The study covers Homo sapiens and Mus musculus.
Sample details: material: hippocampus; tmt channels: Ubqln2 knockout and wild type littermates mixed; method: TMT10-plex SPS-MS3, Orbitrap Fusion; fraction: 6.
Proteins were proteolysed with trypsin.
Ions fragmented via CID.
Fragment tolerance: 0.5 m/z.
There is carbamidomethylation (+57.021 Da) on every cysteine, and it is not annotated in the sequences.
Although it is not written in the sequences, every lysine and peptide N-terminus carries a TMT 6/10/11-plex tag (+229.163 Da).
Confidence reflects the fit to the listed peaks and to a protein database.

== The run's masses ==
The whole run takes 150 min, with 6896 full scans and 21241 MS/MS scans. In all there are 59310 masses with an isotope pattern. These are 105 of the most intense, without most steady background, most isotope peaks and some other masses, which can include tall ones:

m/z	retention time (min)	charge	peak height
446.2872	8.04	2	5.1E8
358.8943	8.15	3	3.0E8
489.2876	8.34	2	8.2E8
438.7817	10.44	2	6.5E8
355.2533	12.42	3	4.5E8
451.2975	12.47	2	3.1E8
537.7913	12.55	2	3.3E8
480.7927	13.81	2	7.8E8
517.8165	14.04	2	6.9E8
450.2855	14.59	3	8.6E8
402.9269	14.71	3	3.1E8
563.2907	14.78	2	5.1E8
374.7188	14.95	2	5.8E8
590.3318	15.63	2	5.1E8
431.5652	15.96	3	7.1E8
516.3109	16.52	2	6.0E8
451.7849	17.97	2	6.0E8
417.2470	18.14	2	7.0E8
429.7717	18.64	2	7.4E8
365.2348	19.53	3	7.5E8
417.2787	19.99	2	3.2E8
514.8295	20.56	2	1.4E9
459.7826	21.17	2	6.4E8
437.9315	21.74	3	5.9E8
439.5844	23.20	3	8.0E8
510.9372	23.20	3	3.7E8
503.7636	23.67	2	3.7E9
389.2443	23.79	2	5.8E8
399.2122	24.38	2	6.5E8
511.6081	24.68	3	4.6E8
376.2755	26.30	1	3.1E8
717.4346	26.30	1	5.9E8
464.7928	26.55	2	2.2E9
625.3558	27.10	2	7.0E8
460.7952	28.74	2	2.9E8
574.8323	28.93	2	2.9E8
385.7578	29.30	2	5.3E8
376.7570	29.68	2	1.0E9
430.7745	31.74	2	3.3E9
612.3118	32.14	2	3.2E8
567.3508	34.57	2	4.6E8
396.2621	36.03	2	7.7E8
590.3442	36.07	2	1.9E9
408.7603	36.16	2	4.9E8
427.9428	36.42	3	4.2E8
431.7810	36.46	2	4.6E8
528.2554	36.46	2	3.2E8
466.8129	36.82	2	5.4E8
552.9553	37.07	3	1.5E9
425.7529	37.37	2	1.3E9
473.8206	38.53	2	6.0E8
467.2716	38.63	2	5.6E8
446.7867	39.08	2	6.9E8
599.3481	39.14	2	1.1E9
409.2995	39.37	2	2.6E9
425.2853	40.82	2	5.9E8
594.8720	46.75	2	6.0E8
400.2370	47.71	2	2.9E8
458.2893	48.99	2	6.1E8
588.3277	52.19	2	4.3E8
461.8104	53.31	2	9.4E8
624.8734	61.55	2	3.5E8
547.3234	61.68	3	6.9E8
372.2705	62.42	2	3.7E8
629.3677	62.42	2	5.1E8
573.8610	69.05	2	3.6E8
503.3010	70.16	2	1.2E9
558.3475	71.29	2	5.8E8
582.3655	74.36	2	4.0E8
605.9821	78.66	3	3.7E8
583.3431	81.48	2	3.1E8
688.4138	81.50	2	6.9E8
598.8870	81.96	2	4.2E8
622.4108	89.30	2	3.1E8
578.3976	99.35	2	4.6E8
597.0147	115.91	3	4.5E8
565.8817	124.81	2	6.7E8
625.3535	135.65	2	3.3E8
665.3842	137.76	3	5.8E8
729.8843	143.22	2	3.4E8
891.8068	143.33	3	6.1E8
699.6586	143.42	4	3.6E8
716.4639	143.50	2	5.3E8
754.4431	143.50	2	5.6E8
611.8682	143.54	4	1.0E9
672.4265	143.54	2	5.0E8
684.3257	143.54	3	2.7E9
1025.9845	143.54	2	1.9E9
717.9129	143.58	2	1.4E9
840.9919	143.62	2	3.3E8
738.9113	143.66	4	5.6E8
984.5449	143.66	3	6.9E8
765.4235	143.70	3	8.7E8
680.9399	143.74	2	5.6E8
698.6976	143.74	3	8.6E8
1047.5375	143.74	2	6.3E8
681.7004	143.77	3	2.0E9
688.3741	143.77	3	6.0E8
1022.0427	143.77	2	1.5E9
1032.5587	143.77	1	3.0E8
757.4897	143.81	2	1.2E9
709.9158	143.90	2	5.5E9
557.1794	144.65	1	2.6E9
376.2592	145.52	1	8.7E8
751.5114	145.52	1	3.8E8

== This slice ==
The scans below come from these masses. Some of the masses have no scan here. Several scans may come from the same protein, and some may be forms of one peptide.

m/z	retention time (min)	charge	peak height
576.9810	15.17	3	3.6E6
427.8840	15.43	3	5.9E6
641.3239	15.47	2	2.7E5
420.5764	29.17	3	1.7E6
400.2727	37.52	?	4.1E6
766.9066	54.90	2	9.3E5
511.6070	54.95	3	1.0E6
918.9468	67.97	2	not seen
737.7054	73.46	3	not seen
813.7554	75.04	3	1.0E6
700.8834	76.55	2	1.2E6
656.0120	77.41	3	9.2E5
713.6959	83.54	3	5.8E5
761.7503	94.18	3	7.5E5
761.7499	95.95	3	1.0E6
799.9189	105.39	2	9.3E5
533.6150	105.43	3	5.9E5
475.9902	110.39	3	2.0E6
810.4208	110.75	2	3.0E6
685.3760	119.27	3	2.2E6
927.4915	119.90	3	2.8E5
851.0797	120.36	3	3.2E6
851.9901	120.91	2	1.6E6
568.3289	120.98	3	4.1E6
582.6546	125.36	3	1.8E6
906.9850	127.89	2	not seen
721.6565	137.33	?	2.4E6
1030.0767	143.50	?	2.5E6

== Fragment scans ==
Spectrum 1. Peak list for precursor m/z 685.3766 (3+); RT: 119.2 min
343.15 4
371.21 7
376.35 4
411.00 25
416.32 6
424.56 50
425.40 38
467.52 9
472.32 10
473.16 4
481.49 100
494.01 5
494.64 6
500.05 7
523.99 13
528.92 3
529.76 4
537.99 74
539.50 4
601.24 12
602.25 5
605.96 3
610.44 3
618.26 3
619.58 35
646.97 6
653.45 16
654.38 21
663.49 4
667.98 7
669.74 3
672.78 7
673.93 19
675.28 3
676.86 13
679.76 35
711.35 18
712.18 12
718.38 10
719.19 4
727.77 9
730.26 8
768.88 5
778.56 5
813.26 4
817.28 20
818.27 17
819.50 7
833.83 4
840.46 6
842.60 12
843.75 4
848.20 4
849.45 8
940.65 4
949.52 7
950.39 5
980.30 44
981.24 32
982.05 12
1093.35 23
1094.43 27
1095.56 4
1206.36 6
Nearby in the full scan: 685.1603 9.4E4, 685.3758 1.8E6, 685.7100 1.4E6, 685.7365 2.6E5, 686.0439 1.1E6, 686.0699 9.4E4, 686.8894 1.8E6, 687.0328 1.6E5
Annotated peaks:
y3: 371.21
y5: 601.24
y6: 730.26
y7: 817.28
y8: 980.30
y9: 1093.35
b1: 343.15
b5: 711.35
b6^2: 424.56
b8^2: 537.99
b9^2: 619.58
b11^2: 727.77
b13^2: 842.60
b15^2: 940.65
b11-H2O^2: 718.38
y5 iso1: 602.25
y8 iso1: 981.24
What it could be:
1. LPVGDHLIYSETEPVR [secure]
From: Protein FAM13C (Fam13c, Q9DBR2)

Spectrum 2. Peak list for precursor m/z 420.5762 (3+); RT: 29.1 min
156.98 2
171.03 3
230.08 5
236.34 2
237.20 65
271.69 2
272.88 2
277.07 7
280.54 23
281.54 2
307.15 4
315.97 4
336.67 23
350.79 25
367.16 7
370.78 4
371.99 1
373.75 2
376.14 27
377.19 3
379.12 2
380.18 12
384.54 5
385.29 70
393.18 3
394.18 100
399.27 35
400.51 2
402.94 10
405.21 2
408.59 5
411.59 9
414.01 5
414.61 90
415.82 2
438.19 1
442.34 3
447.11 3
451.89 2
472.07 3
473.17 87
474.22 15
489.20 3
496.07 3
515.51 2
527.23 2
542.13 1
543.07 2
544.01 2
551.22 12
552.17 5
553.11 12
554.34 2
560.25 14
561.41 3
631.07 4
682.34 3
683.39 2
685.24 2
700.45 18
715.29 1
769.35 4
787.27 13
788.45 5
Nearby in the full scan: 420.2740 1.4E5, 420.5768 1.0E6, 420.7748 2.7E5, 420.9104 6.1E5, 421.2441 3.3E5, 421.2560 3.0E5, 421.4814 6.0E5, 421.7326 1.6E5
Annotated peaks:
y1: 376.14
y2: 473.17
y2^2: 237.20
y3: 560.25
y3^2: 280.54
y6^2: 447.11
b1: 367.16
b2: 496.07
b3: 553.11
b3^2: 277.07
b4^2: 350.79
b5: 787.27
b5^2: 394.18
b5-H2O^2: 385.29
prec-H2O^3: 414.61
y1 iso1: 377.19
y2 iso1: 474.22
y3 iso1: 561.41
b5 iso1: 788.45
What it could be:
1. HEGFSPK [secure]
From: Sterile alpha motif domain-containing protein 14 (Samd14, Q8K070)

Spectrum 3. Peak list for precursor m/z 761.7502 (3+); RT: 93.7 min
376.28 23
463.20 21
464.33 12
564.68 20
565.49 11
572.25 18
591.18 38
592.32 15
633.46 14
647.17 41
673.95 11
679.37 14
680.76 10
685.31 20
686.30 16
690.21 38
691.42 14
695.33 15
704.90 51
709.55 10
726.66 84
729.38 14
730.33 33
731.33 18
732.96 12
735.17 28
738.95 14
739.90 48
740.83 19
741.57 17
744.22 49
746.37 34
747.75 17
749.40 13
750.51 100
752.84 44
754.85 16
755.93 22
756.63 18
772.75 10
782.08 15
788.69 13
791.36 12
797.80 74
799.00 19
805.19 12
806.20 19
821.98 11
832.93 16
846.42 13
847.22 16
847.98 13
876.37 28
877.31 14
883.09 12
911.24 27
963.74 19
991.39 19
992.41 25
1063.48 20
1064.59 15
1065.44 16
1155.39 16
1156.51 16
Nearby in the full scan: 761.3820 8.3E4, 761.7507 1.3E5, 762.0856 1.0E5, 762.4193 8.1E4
Annotated peaks:
y1: 376.28
y2: 463.20
y3: 591.18
y4: 690.21
y6: 876.37
y7: 991.39
y8^2: 564.68
y10^2: 679.37
b4: 572.25
b5: 685.31
b10^2: 647.17
b12^2: 739.90
b13^2: 797.80
prec-H2O^3: 755.93
y3 iso1: 592.32
y6 iso1: 877.31
What it could be:
1. SAALLLQNDHN(+0.98)ADVQSK [favoured]
2. SAALLLQN(+0.98)DHNADVQSK [outside chance]
These differ only in where the modification sits.
From: Ankyrin-2 (Ank2, Q8C8R3)

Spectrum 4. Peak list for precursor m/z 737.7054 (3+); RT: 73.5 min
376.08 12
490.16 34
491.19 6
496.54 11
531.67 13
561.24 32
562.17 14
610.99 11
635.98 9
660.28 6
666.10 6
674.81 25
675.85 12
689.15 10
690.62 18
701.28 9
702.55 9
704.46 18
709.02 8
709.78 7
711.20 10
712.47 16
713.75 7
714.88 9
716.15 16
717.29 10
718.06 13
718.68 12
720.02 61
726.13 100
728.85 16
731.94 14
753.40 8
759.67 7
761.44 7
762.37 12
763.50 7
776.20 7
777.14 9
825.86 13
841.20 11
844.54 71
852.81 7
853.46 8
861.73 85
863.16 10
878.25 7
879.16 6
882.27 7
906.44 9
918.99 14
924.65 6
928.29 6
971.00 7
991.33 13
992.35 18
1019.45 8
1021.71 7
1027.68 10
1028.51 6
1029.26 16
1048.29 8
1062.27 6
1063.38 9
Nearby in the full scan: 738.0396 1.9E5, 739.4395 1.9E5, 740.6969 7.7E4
Annotated peaks:
y1: 376.08
y2: 490.16
y3: 561.24
y4: 689.15
y5: 776.20
y10^2: 610.99
b5: 878.25
b6: 991.33
b7: 1062.27
b10^2: 674.81
b11^2: 718.06
b13^2: 825.86
b14^2: 861.73
y6 or y14^2: 863.16
prec-H2O^3: 731.94
y2 iso1: 491.19
y3 iso1: 562.17
What it could be:
1. QEEFDIANN(+0.98)GSSQANK [favoured]
2. QEEFDIAN(+0.98)NGSSQANK [outside chance]
These differ only in where the modification sits.
From: Tripeptidyl-peptidase 2 (Tpp2, Q64514)

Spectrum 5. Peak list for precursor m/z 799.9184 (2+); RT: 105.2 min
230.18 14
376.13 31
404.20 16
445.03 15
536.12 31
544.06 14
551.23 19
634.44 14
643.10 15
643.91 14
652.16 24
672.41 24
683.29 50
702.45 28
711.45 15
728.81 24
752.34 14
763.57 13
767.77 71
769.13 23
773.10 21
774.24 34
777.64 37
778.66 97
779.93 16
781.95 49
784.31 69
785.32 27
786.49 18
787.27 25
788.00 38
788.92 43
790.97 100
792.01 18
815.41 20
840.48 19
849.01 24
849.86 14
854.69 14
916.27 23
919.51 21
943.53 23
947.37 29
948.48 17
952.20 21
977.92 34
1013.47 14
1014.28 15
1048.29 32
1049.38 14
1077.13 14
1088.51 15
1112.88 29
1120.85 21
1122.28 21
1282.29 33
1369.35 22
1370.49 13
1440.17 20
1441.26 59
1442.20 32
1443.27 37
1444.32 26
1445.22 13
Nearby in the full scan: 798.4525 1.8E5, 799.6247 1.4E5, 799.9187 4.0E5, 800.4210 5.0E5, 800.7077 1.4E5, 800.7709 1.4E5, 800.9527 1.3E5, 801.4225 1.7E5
Annotated peaks:
y2: 536.12
y3: 683.29
y4: 784.31
y5: 947.37
y6: 1048.29
b2: 404.20
b3: 551.23
b4: 652.16
b5: 815.41
b6: 916.27
a5: 787.27
y1 or a2: 376.13
prec-H2O^2: 790.97
y4 iso1: 785.32
y5 iso1: 948.48
y6 iso1: 1049.38
What it could be:
1. SSFTYTFCK [secure]
From: IQ motif and SEC7 domain-containing protein 3 (Iqsec3, Q3TES0)

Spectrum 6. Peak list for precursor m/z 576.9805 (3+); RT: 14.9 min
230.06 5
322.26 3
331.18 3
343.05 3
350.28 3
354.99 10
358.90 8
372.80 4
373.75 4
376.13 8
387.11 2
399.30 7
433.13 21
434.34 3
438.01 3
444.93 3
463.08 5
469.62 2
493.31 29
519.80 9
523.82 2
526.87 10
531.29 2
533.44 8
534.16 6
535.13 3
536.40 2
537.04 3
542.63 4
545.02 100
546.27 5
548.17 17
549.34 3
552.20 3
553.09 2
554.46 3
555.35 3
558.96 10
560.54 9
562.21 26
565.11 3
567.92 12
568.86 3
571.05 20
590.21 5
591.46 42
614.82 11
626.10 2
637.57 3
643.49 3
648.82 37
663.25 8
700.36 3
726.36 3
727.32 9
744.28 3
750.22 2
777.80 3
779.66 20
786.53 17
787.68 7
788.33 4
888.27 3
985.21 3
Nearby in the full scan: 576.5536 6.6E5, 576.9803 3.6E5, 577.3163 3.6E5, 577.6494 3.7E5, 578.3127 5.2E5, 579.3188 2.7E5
Annotated peaks:
y1: 376.13
y2: 433.13
y3: 548.17
y4: 663.25
y6: 888.27
y7^2: 493.31
b4: 744.28
b6^2: 469.62
b8^2: 591.46
b9^2: 648.82
b4-NH3: 727.32
prec-H2O^3: 571.05
y3 iso1: 549.34
What it could be:
1. REQTPPQDDGK [secure]
From: Protein FAM13C (Fam13c, Q9DBR2)

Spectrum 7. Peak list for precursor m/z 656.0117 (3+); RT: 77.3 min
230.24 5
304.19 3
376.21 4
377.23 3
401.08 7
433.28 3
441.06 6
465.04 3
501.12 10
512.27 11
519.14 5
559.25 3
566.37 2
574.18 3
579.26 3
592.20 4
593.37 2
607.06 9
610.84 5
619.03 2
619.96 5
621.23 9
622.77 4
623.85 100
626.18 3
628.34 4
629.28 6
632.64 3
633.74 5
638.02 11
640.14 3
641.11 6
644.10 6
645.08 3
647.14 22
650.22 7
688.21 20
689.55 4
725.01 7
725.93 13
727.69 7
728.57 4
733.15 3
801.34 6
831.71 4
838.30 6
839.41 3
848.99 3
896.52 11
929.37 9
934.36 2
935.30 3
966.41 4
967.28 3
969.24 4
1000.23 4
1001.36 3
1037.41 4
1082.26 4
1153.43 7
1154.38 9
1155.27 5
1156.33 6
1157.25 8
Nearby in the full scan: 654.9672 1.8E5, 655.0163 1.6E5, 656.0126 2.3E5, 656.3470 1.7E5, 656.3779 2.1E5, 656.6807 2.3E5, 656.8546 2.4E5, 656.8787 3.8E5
Annotated peaks:
y2: 304.19
y3: 441.06
y4: 512.27
y7: 838.30
y8: 966.41
y9: 1037.41
y9^2: 519.14
b3: 559.25
b4: 688.21
b5: 801.34
b6: 929.37
b7^2: 501.12
b9^2: 621.23
b14^2: 896.52
y7 iso1: 839.41
y8 iso1: 967.28
What it could be:
1. EAEELQAQLNVAHER [secure]
From: Ciliary rootlet coiled-coil protein 2 (Crocc2, F6XLV1)

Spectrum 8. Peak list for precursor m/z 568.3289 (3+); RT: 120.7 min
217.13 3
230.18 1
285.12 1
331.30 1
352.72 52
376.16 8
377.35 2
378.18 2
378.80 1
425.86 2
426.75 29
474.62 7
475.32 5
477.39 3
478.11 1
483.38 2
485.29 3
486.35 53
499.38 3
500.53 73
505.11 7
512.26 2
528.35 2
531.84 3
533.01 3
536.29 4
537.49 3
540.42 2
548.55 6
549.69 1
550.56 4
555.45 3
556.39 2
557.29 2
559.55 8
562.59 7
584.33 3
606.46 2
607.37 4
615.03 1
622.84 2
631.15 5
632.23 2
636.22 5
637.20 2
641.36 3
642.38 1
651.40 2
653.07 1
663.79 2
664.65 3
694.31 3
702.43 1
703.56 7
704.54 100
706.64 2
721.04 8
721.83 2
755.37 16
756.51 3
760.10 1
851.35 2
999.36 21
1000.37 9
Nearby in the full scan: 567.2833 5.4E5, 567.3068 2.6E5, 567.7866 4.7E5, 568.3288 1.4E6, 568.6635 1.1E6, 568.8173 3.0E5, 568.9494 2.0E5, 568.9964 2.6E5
Annotated peaks:
y1: 376.16
y2: 536.29
y3: 607.37
y4: 704.54
y4^2: 352.72
y7^2: 531.84
b4: 641.36
b5: 755.37
b7: 999.36
b7^2: 500.53
b9^2: 584.33
y1 iso1: 377.35
b4 iso1: 642.38
b5 iso1: 756.51
b7 iso1: 1000.37
What it could be:
1. QGIINPFPACK [secure]
From: a variant or close relative of Kinesin-like protein KIF21A (Kif21a, Q9QXL2)

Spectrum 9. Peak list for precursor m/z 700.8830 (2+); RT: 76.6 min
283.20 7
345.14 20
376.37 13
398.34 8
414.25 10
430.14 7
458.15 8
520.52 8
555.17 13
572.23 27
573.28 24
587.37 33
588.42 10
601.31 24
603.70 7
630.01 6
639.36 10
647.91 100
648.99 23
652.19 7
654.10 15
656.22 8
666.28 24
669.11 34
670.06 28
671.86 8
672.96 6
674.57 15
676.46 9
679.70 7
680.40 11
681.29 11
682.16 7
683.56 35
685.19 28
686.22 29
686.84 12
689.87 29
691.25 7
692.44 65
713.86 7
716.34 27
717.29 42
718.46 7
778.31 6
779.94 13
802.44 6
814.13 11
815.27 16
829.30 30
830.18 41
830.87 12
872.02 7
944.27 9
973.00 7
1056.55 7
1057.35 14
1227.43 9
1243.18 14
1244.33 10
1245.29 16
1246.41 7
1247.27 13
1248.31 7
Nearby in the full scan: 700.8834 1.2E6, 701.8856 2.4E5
Annotated peaks:
y5: 572.23
y6: 685.19
y9: 1056.55
b1: 345.14
b2: 458.15
b3: 587.37
b4: 716.34
b5: 829.30
y5-NH3: 555.17
a2: 430.14
b3 iso1: 588.42
What it could be:
1. DLEEIPSNVR [secure]
From: Lon protease homolog 2, peroxisomal (Lonp2, Q9DBN5)

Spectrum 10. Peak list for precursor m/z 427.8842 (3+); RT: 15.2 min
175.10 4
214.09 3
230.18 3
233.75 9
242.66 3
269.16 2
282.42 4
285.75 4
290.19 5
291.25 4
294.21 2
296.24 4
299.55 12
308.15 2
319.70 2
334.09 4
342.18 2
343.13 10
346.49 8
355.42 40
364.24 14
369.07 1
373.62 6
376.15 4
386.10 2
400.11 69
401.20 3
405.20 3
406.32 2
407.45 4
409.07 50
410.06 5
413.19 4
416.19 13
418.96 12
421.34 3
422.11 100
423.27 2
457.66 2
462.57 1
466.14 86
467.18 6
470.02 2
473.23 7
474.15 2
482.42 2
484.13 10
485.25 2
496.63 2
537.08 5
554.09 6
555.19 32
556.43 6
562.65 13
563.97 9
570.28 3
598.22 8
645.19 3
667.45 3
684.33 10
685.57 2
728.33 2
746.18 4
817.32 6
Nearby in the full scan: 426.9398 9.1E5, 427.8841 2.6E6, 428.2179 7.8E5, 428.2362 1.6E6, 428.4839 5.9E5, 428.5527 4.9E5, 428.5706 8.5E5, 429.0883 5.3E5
Annotated peaks:
y1: 175.10
y2: 290.19
y4: 484.13
y4^2: 242.66
y5: 598.22
y5^2: 299.55
y6^2: 364.24
b1: 343.13
b3: 555.19
b4: 684.33
b5^2: 400.11
y3-H2O: 409.07
y4-H2O^2: 233.75
y4 iso1: 485.25
What it could be:
1. IPDENGHDR [secure]
From: Ankyrin-2 (Ank2, Q8C8R3)

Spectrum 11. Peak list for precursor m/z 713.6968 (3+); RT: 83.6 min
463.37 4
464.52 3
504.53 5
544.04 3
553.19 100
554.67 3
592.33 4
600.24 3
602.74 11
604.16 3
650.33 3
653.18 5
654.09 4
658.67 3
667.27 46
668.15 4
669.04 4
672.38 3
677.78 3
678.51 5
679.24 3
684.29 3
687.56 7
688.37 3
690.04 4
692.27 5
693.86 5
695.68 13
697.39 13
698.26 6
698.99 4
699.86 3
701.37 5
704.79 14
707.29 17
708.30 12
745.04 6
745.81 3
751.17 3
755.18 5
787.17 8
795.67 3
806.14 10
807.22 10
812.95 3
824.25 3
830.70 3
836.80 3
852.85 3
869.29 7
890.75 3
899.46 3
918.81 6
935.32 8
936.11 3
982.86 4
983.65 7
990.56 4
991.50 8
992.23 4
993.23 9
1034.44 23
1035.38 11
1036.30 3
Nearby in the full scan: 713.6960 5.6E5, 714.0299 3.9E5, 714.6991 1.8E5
Annotated peaks:
y5: 650.33
y6: 707.29
y7: 806.14
y8: 935.32
y9: 1034.44
b7^2: 553.19
b8^2: 602.74
b9^2: 667.27
y9 iso1: 1035.38
What it could be:
1. EREQMSDVEVGTFVQR [secure]
From: Enoyl-CoA hydratase domain-containing protein 2, mitochondrial (Echdc2, Q3TLP5)

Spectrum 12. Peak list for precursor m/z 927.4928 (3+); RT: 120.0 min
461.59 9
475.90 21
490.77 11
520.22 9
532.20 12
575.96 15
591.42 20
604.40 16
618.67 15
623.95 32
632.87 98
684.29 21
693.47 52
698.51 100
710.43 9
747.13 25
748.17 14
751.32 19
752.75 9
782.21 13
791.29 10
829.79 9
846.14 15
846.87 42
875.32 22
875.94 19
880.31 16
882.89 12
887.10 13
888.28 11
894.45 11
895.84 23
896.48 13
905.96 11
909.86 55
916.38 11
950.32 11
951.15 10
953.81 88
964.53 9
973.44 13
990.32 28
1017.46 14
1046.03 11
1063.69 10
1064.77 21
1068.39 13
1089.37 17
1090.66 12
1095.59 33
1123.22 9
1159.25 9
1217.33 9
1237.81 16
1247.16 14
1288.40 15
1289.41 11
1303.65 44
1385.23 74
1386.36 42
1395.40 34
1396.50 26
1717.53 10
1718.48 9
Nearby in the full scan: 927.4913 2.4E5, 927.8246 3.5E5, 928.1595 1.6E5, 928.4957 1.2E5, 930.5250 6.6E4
Annotated peaks:
y4: 520.22
y8: 875.32
y9: 990.32
y10: 1089.37
y11: 1217.33
y12: 1288.40
y13^2: 693.47
y16: 1717.53
y17^2: 916.38
b7: 950.32
b7^2: 475.90
b8: 1063.69
b8^2: 532.20
b9^2: 575.96
b10^2: 632.87
b11: 1395.40
b11^2: 698.51
b13^2: 782.21
b14^2: 846.87
b15^2: 895.84
b16^2: 953.81
b17^2: 1017.46
b18^2: 1046.03
b19^2: 1095.59
b23^2: 1303.65
b15-H2O^2: 887.10
y7 or b12^2: 747.13
y12 iso1: 1289.41
b11 iso1: 1396.50
y16 iso1: 1718.48
What it could be:
1. RLPASPVISNMPAQVDQGVATEDR [secure]
From: SH3 domain-binding protein 1 (Sh3bp1, P55194)

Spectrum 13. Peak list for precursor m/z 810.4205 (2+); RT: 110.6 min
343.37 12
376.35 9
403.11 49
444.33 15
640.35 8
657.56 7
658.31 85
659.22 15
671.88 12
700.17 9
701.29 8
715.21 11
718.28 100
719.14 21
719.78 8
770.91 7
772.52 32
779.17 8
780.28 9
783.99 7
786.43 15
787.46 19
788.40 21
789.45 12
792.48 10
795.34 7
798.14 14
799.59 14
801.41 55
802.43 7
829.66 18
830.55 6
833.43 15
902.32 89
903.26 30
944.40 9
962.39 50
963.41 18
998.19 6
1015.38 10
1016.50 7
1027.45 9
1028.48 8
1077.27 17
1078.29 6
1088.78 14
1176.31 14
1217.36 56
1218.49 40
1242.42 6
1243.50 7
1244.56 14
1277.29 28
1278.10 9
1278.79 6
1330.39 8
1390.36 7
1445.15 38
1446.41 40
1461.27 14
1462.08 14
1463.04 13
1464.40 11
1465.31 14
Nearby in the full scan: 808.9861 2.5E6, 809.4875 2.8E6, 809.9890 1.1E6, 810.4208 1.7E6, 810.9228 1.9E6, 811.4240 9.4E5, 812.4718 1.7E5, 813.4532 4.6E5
Annotated peaks:
y3: 403.11
y6: 718.28
y7: 833.43
y8: 962.39
y9: 1077.27
y10: 1176.31
y11: 1277.29
b1: 343.37
b2: 444.33
b4: 658.31
b5: 787.46
b6: 902.32
b7: 1015.38
b9: 1217.36
y8-H2O: 944.40
b4-H2O: 640.35
prec-H2O^2: 801.41
b4 iso1: 659.22
y6 iso1: 719.14
b6 iso1: 903.26
y8 iso1: 963.41
b7 iso1: 1016.50
y9 iso1: 1078.29
b9 iso1: 1218.49
y11 iso1: 1278.10
What it could be:
1. LTVDEDLSDIDR [secure]
From: Serine/threonine-protein phosphatase 4 regulatory subunit 4 (Ppp4r4, Q8C0Y0)

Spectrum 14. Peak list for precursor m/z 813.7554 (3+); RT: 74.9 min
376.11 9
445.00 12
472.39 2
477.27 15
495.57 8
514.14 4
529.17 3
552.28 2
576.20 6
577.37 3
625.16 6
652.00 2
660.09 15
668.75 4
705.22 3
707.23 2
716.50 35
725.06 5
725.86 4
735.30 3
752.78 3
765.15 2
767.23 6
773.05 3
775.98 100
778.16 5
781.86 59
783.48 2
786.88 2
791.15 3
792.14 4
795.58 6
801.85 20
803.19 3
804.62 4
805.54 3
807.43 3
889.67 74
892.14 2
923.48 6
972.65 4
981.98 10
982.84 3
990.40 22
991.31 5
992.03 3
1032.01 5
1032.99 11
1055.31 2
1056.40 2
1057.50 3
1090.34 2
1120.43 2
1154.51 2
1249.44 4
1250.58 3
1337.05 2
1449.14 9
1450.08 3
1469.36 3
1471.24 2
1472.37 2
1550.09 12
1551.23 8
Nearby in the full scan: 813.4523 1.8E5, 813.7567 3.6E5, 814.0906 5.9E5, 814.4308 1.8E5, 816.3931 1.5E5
Annotated peaks:
y1: 376.11
y2: 477.27
y3: 576.20
y4: 705.22
y6: 889.67
y6^2: 445.00
y7: 990.40
y7^2: 495.57
y8^2: 552.28
b8: 1120.43
b9: 1249.44
b9^2: 625.16
b10^2: 668.75
b12^2: 775.98
b17^2: 1032.99
b3-NH3: 529.17
b11-H2O^2: 716.50
b15-H2O^2: 923.48
y10^2 or b10-H2O^2: 660.09
b16^2 or y16-H2O^2: 981.98
y3 iso1: 577.37
y7 iso1: 991.31
b9 iso1: 1250.58
What it could be:
1. TQSESETQESLTPSEVTK [secure]
From: Ankyrin-2 (Ank2, Q8C8R3)

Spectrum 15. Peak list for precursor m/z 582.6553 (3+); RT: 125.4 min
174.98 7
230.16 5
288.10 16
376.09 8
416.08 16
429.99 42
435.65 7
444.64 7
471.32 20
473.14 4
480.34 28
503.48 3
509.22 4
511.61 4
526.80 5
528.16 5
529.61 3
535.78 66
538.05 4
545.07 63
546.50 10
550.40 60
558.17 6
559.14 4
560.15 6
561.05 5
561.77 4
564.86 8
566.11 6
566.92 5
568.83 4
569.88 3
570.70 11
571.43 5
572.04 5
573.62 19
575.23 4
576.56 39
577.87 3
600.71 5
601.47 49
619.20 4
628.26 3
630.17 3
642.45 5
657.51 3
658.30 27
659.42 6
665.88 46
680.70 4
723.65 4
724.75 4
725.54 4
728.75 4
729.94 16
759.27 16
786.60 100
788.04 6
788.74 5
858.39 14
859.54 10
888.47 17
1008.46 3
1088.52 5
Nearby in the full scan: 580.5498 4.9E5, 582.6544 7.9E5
Annotated peaks:
y1: 174.98
y2: 288.10
y3: 416.08
y5: 658.30
y7: 888.47
y7^2: 444.64
b4: 630.17
b5: 759.27
b6: 858.39
b6^2: 429.99
b7^2: 480.34
b8: 1088.52
b9^2: 601.47
b10^2: 665.88
b11^2: 729.94
b12^2: 786.60
y4-NH3: 528.16
b7-H2O^2: 471.32
b8-H2O^2: 535.78
y4 or b8^2: 545.07
prec-H2O^3: 576.56
y5 iso1: 659.42
b6 iso1: 859.54
What it could be:
1. ESIAEVTELEQIR [secure]
From: IQ motif and SEC7 domain-containing protein 3 (Iqsec3, Q3TES0)

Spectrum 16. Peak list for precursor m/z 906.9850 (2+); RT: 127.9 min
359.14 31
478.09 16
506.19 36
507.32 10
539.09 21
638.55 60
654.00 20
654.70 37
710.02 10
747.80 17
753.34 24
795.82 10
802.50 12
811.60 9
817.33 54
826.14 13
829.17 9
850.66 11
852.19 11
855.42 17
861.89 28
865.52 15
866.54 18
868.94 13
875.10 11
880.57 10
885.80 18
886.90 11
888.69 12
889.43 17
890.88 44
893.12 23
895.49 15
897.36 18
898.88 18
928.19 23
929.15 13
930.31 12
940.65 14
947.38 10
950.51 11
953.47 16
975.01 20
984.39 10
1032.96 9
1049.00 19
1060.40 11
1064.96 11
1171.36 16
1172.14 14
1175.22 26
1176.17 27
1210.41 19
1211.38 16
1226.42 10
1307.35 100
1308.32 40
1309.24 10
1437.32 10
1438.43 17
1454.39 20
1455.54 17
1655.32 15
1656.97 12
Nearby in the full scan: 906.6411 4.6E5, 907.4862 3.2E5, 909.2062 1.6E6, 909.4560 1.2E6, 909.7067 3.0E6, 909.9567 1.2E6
Annotated peaks:
y2: 539.09
y3: 638.55
y4: 753.34
y5: 866.54
y6: 953.47
y8: 1210.41
y9: 1307.35
y9^2: 654.70
y10: 1454.39
b1: 359.14
b2: 506.19
b6: 947.38
b7: 1060.40
b8: 1175.22
a2: 478.09
b2 iso1: 507.32
y8 iso1: 1211.38
y9 iso1: 1308.32
y10 iso1: 1455.54
What it could be:
1. EFPPCSIDVYK [secure]
From: Aspartoacylase (Aspa, Q8R3P0)

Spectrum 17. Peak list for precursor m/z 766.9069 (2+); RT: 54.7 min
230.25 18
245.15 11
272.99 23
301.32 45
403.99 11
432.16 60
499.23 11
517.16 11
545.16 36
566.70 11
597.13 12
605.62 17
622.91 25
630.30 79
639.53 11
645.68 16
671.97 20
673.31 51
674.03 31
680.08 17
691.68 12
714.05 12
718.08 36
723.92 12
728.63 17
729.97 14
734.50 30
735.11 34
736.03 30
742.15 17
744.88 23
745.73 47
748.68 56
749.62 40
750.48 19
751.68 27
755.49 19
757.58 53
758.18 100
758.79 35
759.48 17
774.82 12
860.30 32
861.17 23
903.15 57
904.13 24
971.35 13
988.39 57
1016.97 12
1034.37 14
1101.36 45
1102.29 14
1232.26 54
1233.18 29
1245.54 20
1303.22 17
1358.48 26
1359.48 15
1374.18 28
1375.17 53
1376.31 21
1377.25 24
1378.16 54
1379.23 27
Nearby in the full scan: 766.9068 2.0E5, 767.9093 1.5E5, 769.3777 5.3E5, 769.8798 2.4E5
Annotated peaks:
y5: 630.30
y6: 759.48
y7: 860.30
y8: 988.39
y9: 1101.36
y10: 1232.26
b1: 301.32
b2: 432.16
b3: 545.16
b4: 673.31
b6: 903.15
b9: 1245.54
b10: 1358.48
y4-NH3: 499.23
y6-NH3: 742.15
y8-NH3: 971.35
a1: 272.99
a2: 403.99
a3: 517.16
prec-H2O^2: 758.18
b6 iso1: 904.13
y9 iso1: 1102.29
y10 iso1: 1233.18
b10 iso1: 1359.48
What it could be:
1. AMLQTENNNLR [secure]
From: Kinesin-like protein KIF21A (Kif21a, Q9QXL2)

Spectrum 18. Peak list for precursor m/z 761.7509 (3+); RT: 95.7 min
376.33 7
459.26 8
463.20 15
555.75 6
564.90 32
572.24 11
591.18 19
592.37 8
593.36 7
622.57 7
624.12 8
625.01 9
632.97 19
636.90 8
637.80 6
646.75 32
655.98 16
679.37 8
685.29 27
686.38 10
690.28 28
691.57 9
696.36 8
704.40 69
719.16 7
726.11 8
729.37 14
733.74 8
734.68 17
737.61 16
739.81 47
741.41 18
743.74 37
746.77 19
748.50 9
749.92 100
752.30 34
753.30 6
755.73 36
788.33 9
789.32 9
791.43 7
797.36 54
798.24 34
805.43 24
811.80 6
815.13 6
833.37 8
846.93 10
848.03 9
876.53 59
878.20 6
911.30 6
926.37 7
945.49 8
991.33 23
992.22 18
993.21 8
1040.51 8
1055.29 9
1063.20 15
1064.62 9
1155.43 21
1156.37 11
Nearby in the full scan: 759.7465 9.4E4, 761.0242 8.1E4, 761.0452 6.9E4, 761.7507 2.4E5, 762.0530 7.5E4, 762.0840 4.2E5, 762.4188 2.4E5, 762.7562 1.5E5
Annotated peaks:
y1: 376.33
y2: 463.20
y3: 591.18
y4: 690.28
y5: 805.43
y6: 876.53
y7: 991.33
y8^2: 564.90
y10^2: 679.37
y11^2: 743.74
b3: 459.26
b4: 572.24
b5: 685.29
b7: 926.37
b8: 1040.51
b9: 1155.43
b10^2: 646.75
b11^2: 704.40
b12^2: 739.81
b13^2: 797.36
b14^2: 846.93
y8-H2O^2: 555.75
b16-H2O^2: 945.49
y5-NH3 or b13-H2O^2: 788.33
prec-H2O^3: 755.73
y3 iso1: 592.37
b5 iso1: 686.38
y7 iso1: 992.22
b9 iso1: 1156.37
What it could be:
1. SAALLLQNDHN(+0.98)ADVQSK [secure]
From: Ankyrin-2 (Ank2, Q8C8R3)

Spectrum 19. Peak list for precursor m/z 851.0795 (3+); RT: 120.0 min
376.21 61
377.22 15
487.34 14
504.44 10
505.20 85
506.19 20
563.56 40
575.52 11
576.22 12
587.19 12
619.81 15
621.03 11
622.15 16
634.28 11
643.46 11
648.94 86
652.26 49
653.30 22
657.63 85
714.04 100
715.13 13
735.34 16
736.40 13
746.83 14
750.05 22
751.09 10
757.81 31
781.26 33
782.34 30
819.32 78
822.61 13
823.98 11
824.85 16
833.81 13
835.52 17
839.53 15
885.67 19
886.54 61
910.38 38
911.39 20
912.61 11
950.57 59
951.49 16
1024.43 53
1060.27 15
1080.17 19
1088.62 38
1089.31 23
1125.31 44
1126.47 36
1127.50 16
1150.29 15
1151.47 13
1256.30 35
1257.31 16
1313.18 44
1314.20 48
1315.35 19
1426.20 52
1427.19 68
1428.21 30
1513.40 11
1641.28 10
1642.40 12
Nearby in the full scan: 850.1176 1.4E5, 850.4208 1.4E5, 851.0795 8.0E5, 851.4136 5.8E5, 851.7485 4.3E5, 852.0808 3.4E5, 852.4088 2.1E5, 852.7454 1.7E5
Annotated peaks:
y1: 376.21
y2: 505.20
y3: 652.26
y4: 781.26
y5: 910.38
y7: 1125.31
y8^2: 619.81
b3: 622.15
b4: 735.34
b8: 1150.29
b8^2: 576.22
b9^2: 657.63
b10^2: 714.04
b11: 1513.40
b11^2: 757.81
b13^2: 885.67
b14^2: 950.57
b15^2: 1024.43
b16^2: 1088.62
y3-H2O: 634.28
y1 iso1: 377.22
y2 iso1: 506.19
y3 iso1: 653.30
y5 iso1: 911.39
y7 iso1: 1126.47
b8 iso1: 1151.47
What it could be:
1. NYDLDQDGYISQEEFEK [secure]
From: RAS guanyl-releasing protein 1 (Rasgrp1, Q9Z1S3)

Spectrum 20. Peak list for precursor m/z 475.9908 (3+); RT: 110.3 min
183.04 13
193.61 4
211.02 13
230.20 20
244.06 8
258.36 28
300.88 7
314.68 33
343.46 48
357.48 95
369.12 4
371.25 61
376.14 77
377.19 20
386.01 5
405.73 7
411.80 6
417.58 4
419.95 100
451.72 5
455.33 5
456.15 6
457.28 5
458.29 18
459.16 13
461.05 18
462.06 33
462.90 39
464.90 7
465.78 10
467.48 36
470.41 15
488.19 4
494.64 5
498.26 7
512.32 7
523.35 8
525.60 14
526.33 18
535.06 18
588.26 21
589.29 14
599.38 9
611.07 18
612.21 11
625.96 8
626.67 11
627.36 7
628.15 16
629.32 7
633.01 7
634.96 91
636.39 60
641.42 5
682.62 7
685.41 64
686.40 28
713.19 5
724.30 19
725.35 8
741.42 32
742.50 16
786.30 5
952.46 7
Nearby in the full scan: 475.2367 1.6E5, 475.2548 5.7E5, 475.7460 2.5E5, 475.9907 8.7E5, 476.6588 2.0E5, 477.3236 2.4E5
Annotated peaks:
y1: 376.14
y3: 588.26
y4: 685.41
y4^2: 343.46
y6^2: 456.15
b1: 386.01
b1^2: 193.61
b2^2: 258.36
b3: 628.15
b3^2: 314.68
b4: 741.42
b4^2: 371.25
b5^2: 419.95
b7^2: 526.33
y2-NH3: 458.29
b2-NH3: 498.26
b6-H2O^2: 467.48
y1 iso1: 377.19
b3 iso1: 629.32
y4 iso1: 686.40
b4 iso1: 742.50
What it could be:
1. REILPLVK [secure]
From: Serine/threonine-protein phosphatase 4 regulatory subunit 4 (Ppp4r4, Q8C0Y0)

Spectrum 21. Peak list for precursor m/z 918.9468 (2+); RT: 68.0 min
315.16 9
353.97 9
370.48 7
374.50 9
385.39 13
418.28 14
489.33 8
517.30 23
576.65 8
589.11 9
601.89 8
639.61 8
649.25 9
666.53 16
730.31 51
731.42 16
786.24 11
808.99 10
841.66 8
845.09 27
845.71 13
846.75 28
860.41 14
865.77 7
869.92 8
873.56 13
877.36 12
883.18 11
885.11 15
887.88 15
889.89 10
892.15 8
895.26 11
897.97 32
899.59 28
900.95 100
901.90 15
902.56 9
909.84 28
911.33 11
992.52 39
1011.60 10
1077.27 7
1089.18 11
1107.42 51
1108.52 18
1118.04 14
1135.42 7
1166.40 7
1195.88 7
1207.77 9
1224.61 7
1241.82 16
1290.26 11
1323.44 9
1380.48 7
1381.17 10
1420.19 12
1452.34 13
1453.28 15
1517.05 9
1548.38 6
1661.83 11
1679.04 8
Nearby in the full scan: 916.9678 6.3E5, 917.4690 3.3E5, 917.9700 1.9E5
Annotated peaks:
y3: 385.39
y6: 730.31
b2: 418.28
b3: 517.30
b6: 877.36
b7: 992.52
b8: 1107.42
b10: 1323.44
b6-NH3: 860.41
a3: 489.33
a9: 1166.40
prec-H2O^2: 909.84
b8 iso1: 1108.52
What it could be:
1. TSVMTQDDSEELPR [secure]
From: Nuclear pore complex protein Nup107 (Nup107, Q8BH74)

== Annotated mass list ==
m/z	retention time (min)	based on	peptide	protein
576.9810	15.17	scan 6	REQTPPQDDGK	Fam13c
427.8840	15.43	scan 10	IPDENGHDR	Ank2
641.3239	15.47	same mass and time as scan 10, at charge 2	IPDENGHDR	Ank2
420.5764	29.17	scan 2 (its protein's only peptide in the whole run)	HEGFSPK	Samd14 (rests on one peptide)
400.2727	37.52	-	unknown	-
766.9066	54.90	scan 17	AMLQTENNNLR	Kif21a
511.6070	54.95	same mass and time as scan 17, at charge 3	AMLQTENNNLR	Kif21a
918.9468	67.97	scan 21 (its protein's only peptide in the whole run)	TSVMTQDDSEELPR	Nup107 (rests on one peptide)
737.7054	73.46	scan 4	QEEFDIANN(+0.98)GSSQANK (site uncertain)	Tpp2
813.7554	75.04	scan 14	TQSESETQESLTPSEVTK	Ank2
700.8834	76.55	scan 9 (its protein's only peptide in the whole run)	DLEEIPSNVR	Lonp2 (rests on one peptide)
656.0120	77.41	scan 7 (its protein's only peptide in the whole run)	EAEELQAQLNVAHER	Crocc2 (rests on one peptide)
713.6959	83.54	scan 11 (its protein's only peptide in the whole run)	EREQMSDVEVGTFVQR	Echdc2 (rests on one peptide)
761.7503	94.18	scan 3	SAALLLQNDHN(+0.98)ADVQSK (site uncertain)	Ank2
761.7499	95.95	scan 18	SAALLLQNDHN(+0.98)ADVQSK	Ank2
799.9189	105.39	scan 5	SSFTYTFCK	Iqsec3
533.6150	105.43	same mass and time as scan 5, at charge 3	SSFTYTFCK	Iqsec3
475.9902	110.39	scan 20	REILPLVK	Ppp4r4
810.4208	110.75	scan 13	LTVDEDLSDIDR	Ppp4r4
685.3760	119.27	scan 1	LPVGDHLIYSETEPVR	Fam13c
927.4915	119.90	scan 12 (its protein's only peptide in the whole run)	RLPASPVISNMPAQVDQGVATEDR	Sh3bp1 (rests on one peptide)
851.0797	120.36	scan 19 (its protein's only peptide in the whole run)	NYDLDQDGYISQEEFEK	Rasgrp1 (rests on one peptide)
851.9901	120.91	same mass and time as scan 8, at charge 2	QGIINPFPACK	a variant or close relative of Kif21a
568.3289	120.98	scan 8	QGIINPFPACK	a variant or close relative of Kif21a
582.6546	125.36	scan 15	ESIAEVTELEQIR	Iqsec3
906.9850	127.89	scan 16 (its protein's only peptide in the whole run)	EFPPCSIDVYK	Aspa (rests on one peptide)
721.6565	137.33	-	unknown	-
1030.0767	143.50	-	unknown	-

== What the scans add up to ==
- Scans 1 and 6: 2 peptides of Protein FAM13C (Fam13c, Q9DBR2). These scans cover residues 419-429 and 487-502 of its 601 residues.
- Scans 3, 10, 14 and 18: 3 peptides of Ankyrin-2 (Ank2, Q8C8R3). These scans cover residues 207-223, 2322-2339 and 3503-3511 of its 3898 residues.
- Scans 5 and 15: 2 peptides of IQ motif and SEC7 domain-containing protein 3 (Iqsec3, Q3TES0). These scans cover residues 917-925 and 980-992 of its 1195 residues.
- Scans 8 and 17: 2 peptides of Kinesin-like protein KIF21A (Kif21a, Q9QXL2) or of its close relatives.
- Scans 13 and 20: 2 peptides of Serine/threonine-protein phosphatase 4 regulatory subunit 4 (Ppp4r4, Q8C0Y0). These scans cover residues 49-60 and 213-220 of its 875 residues.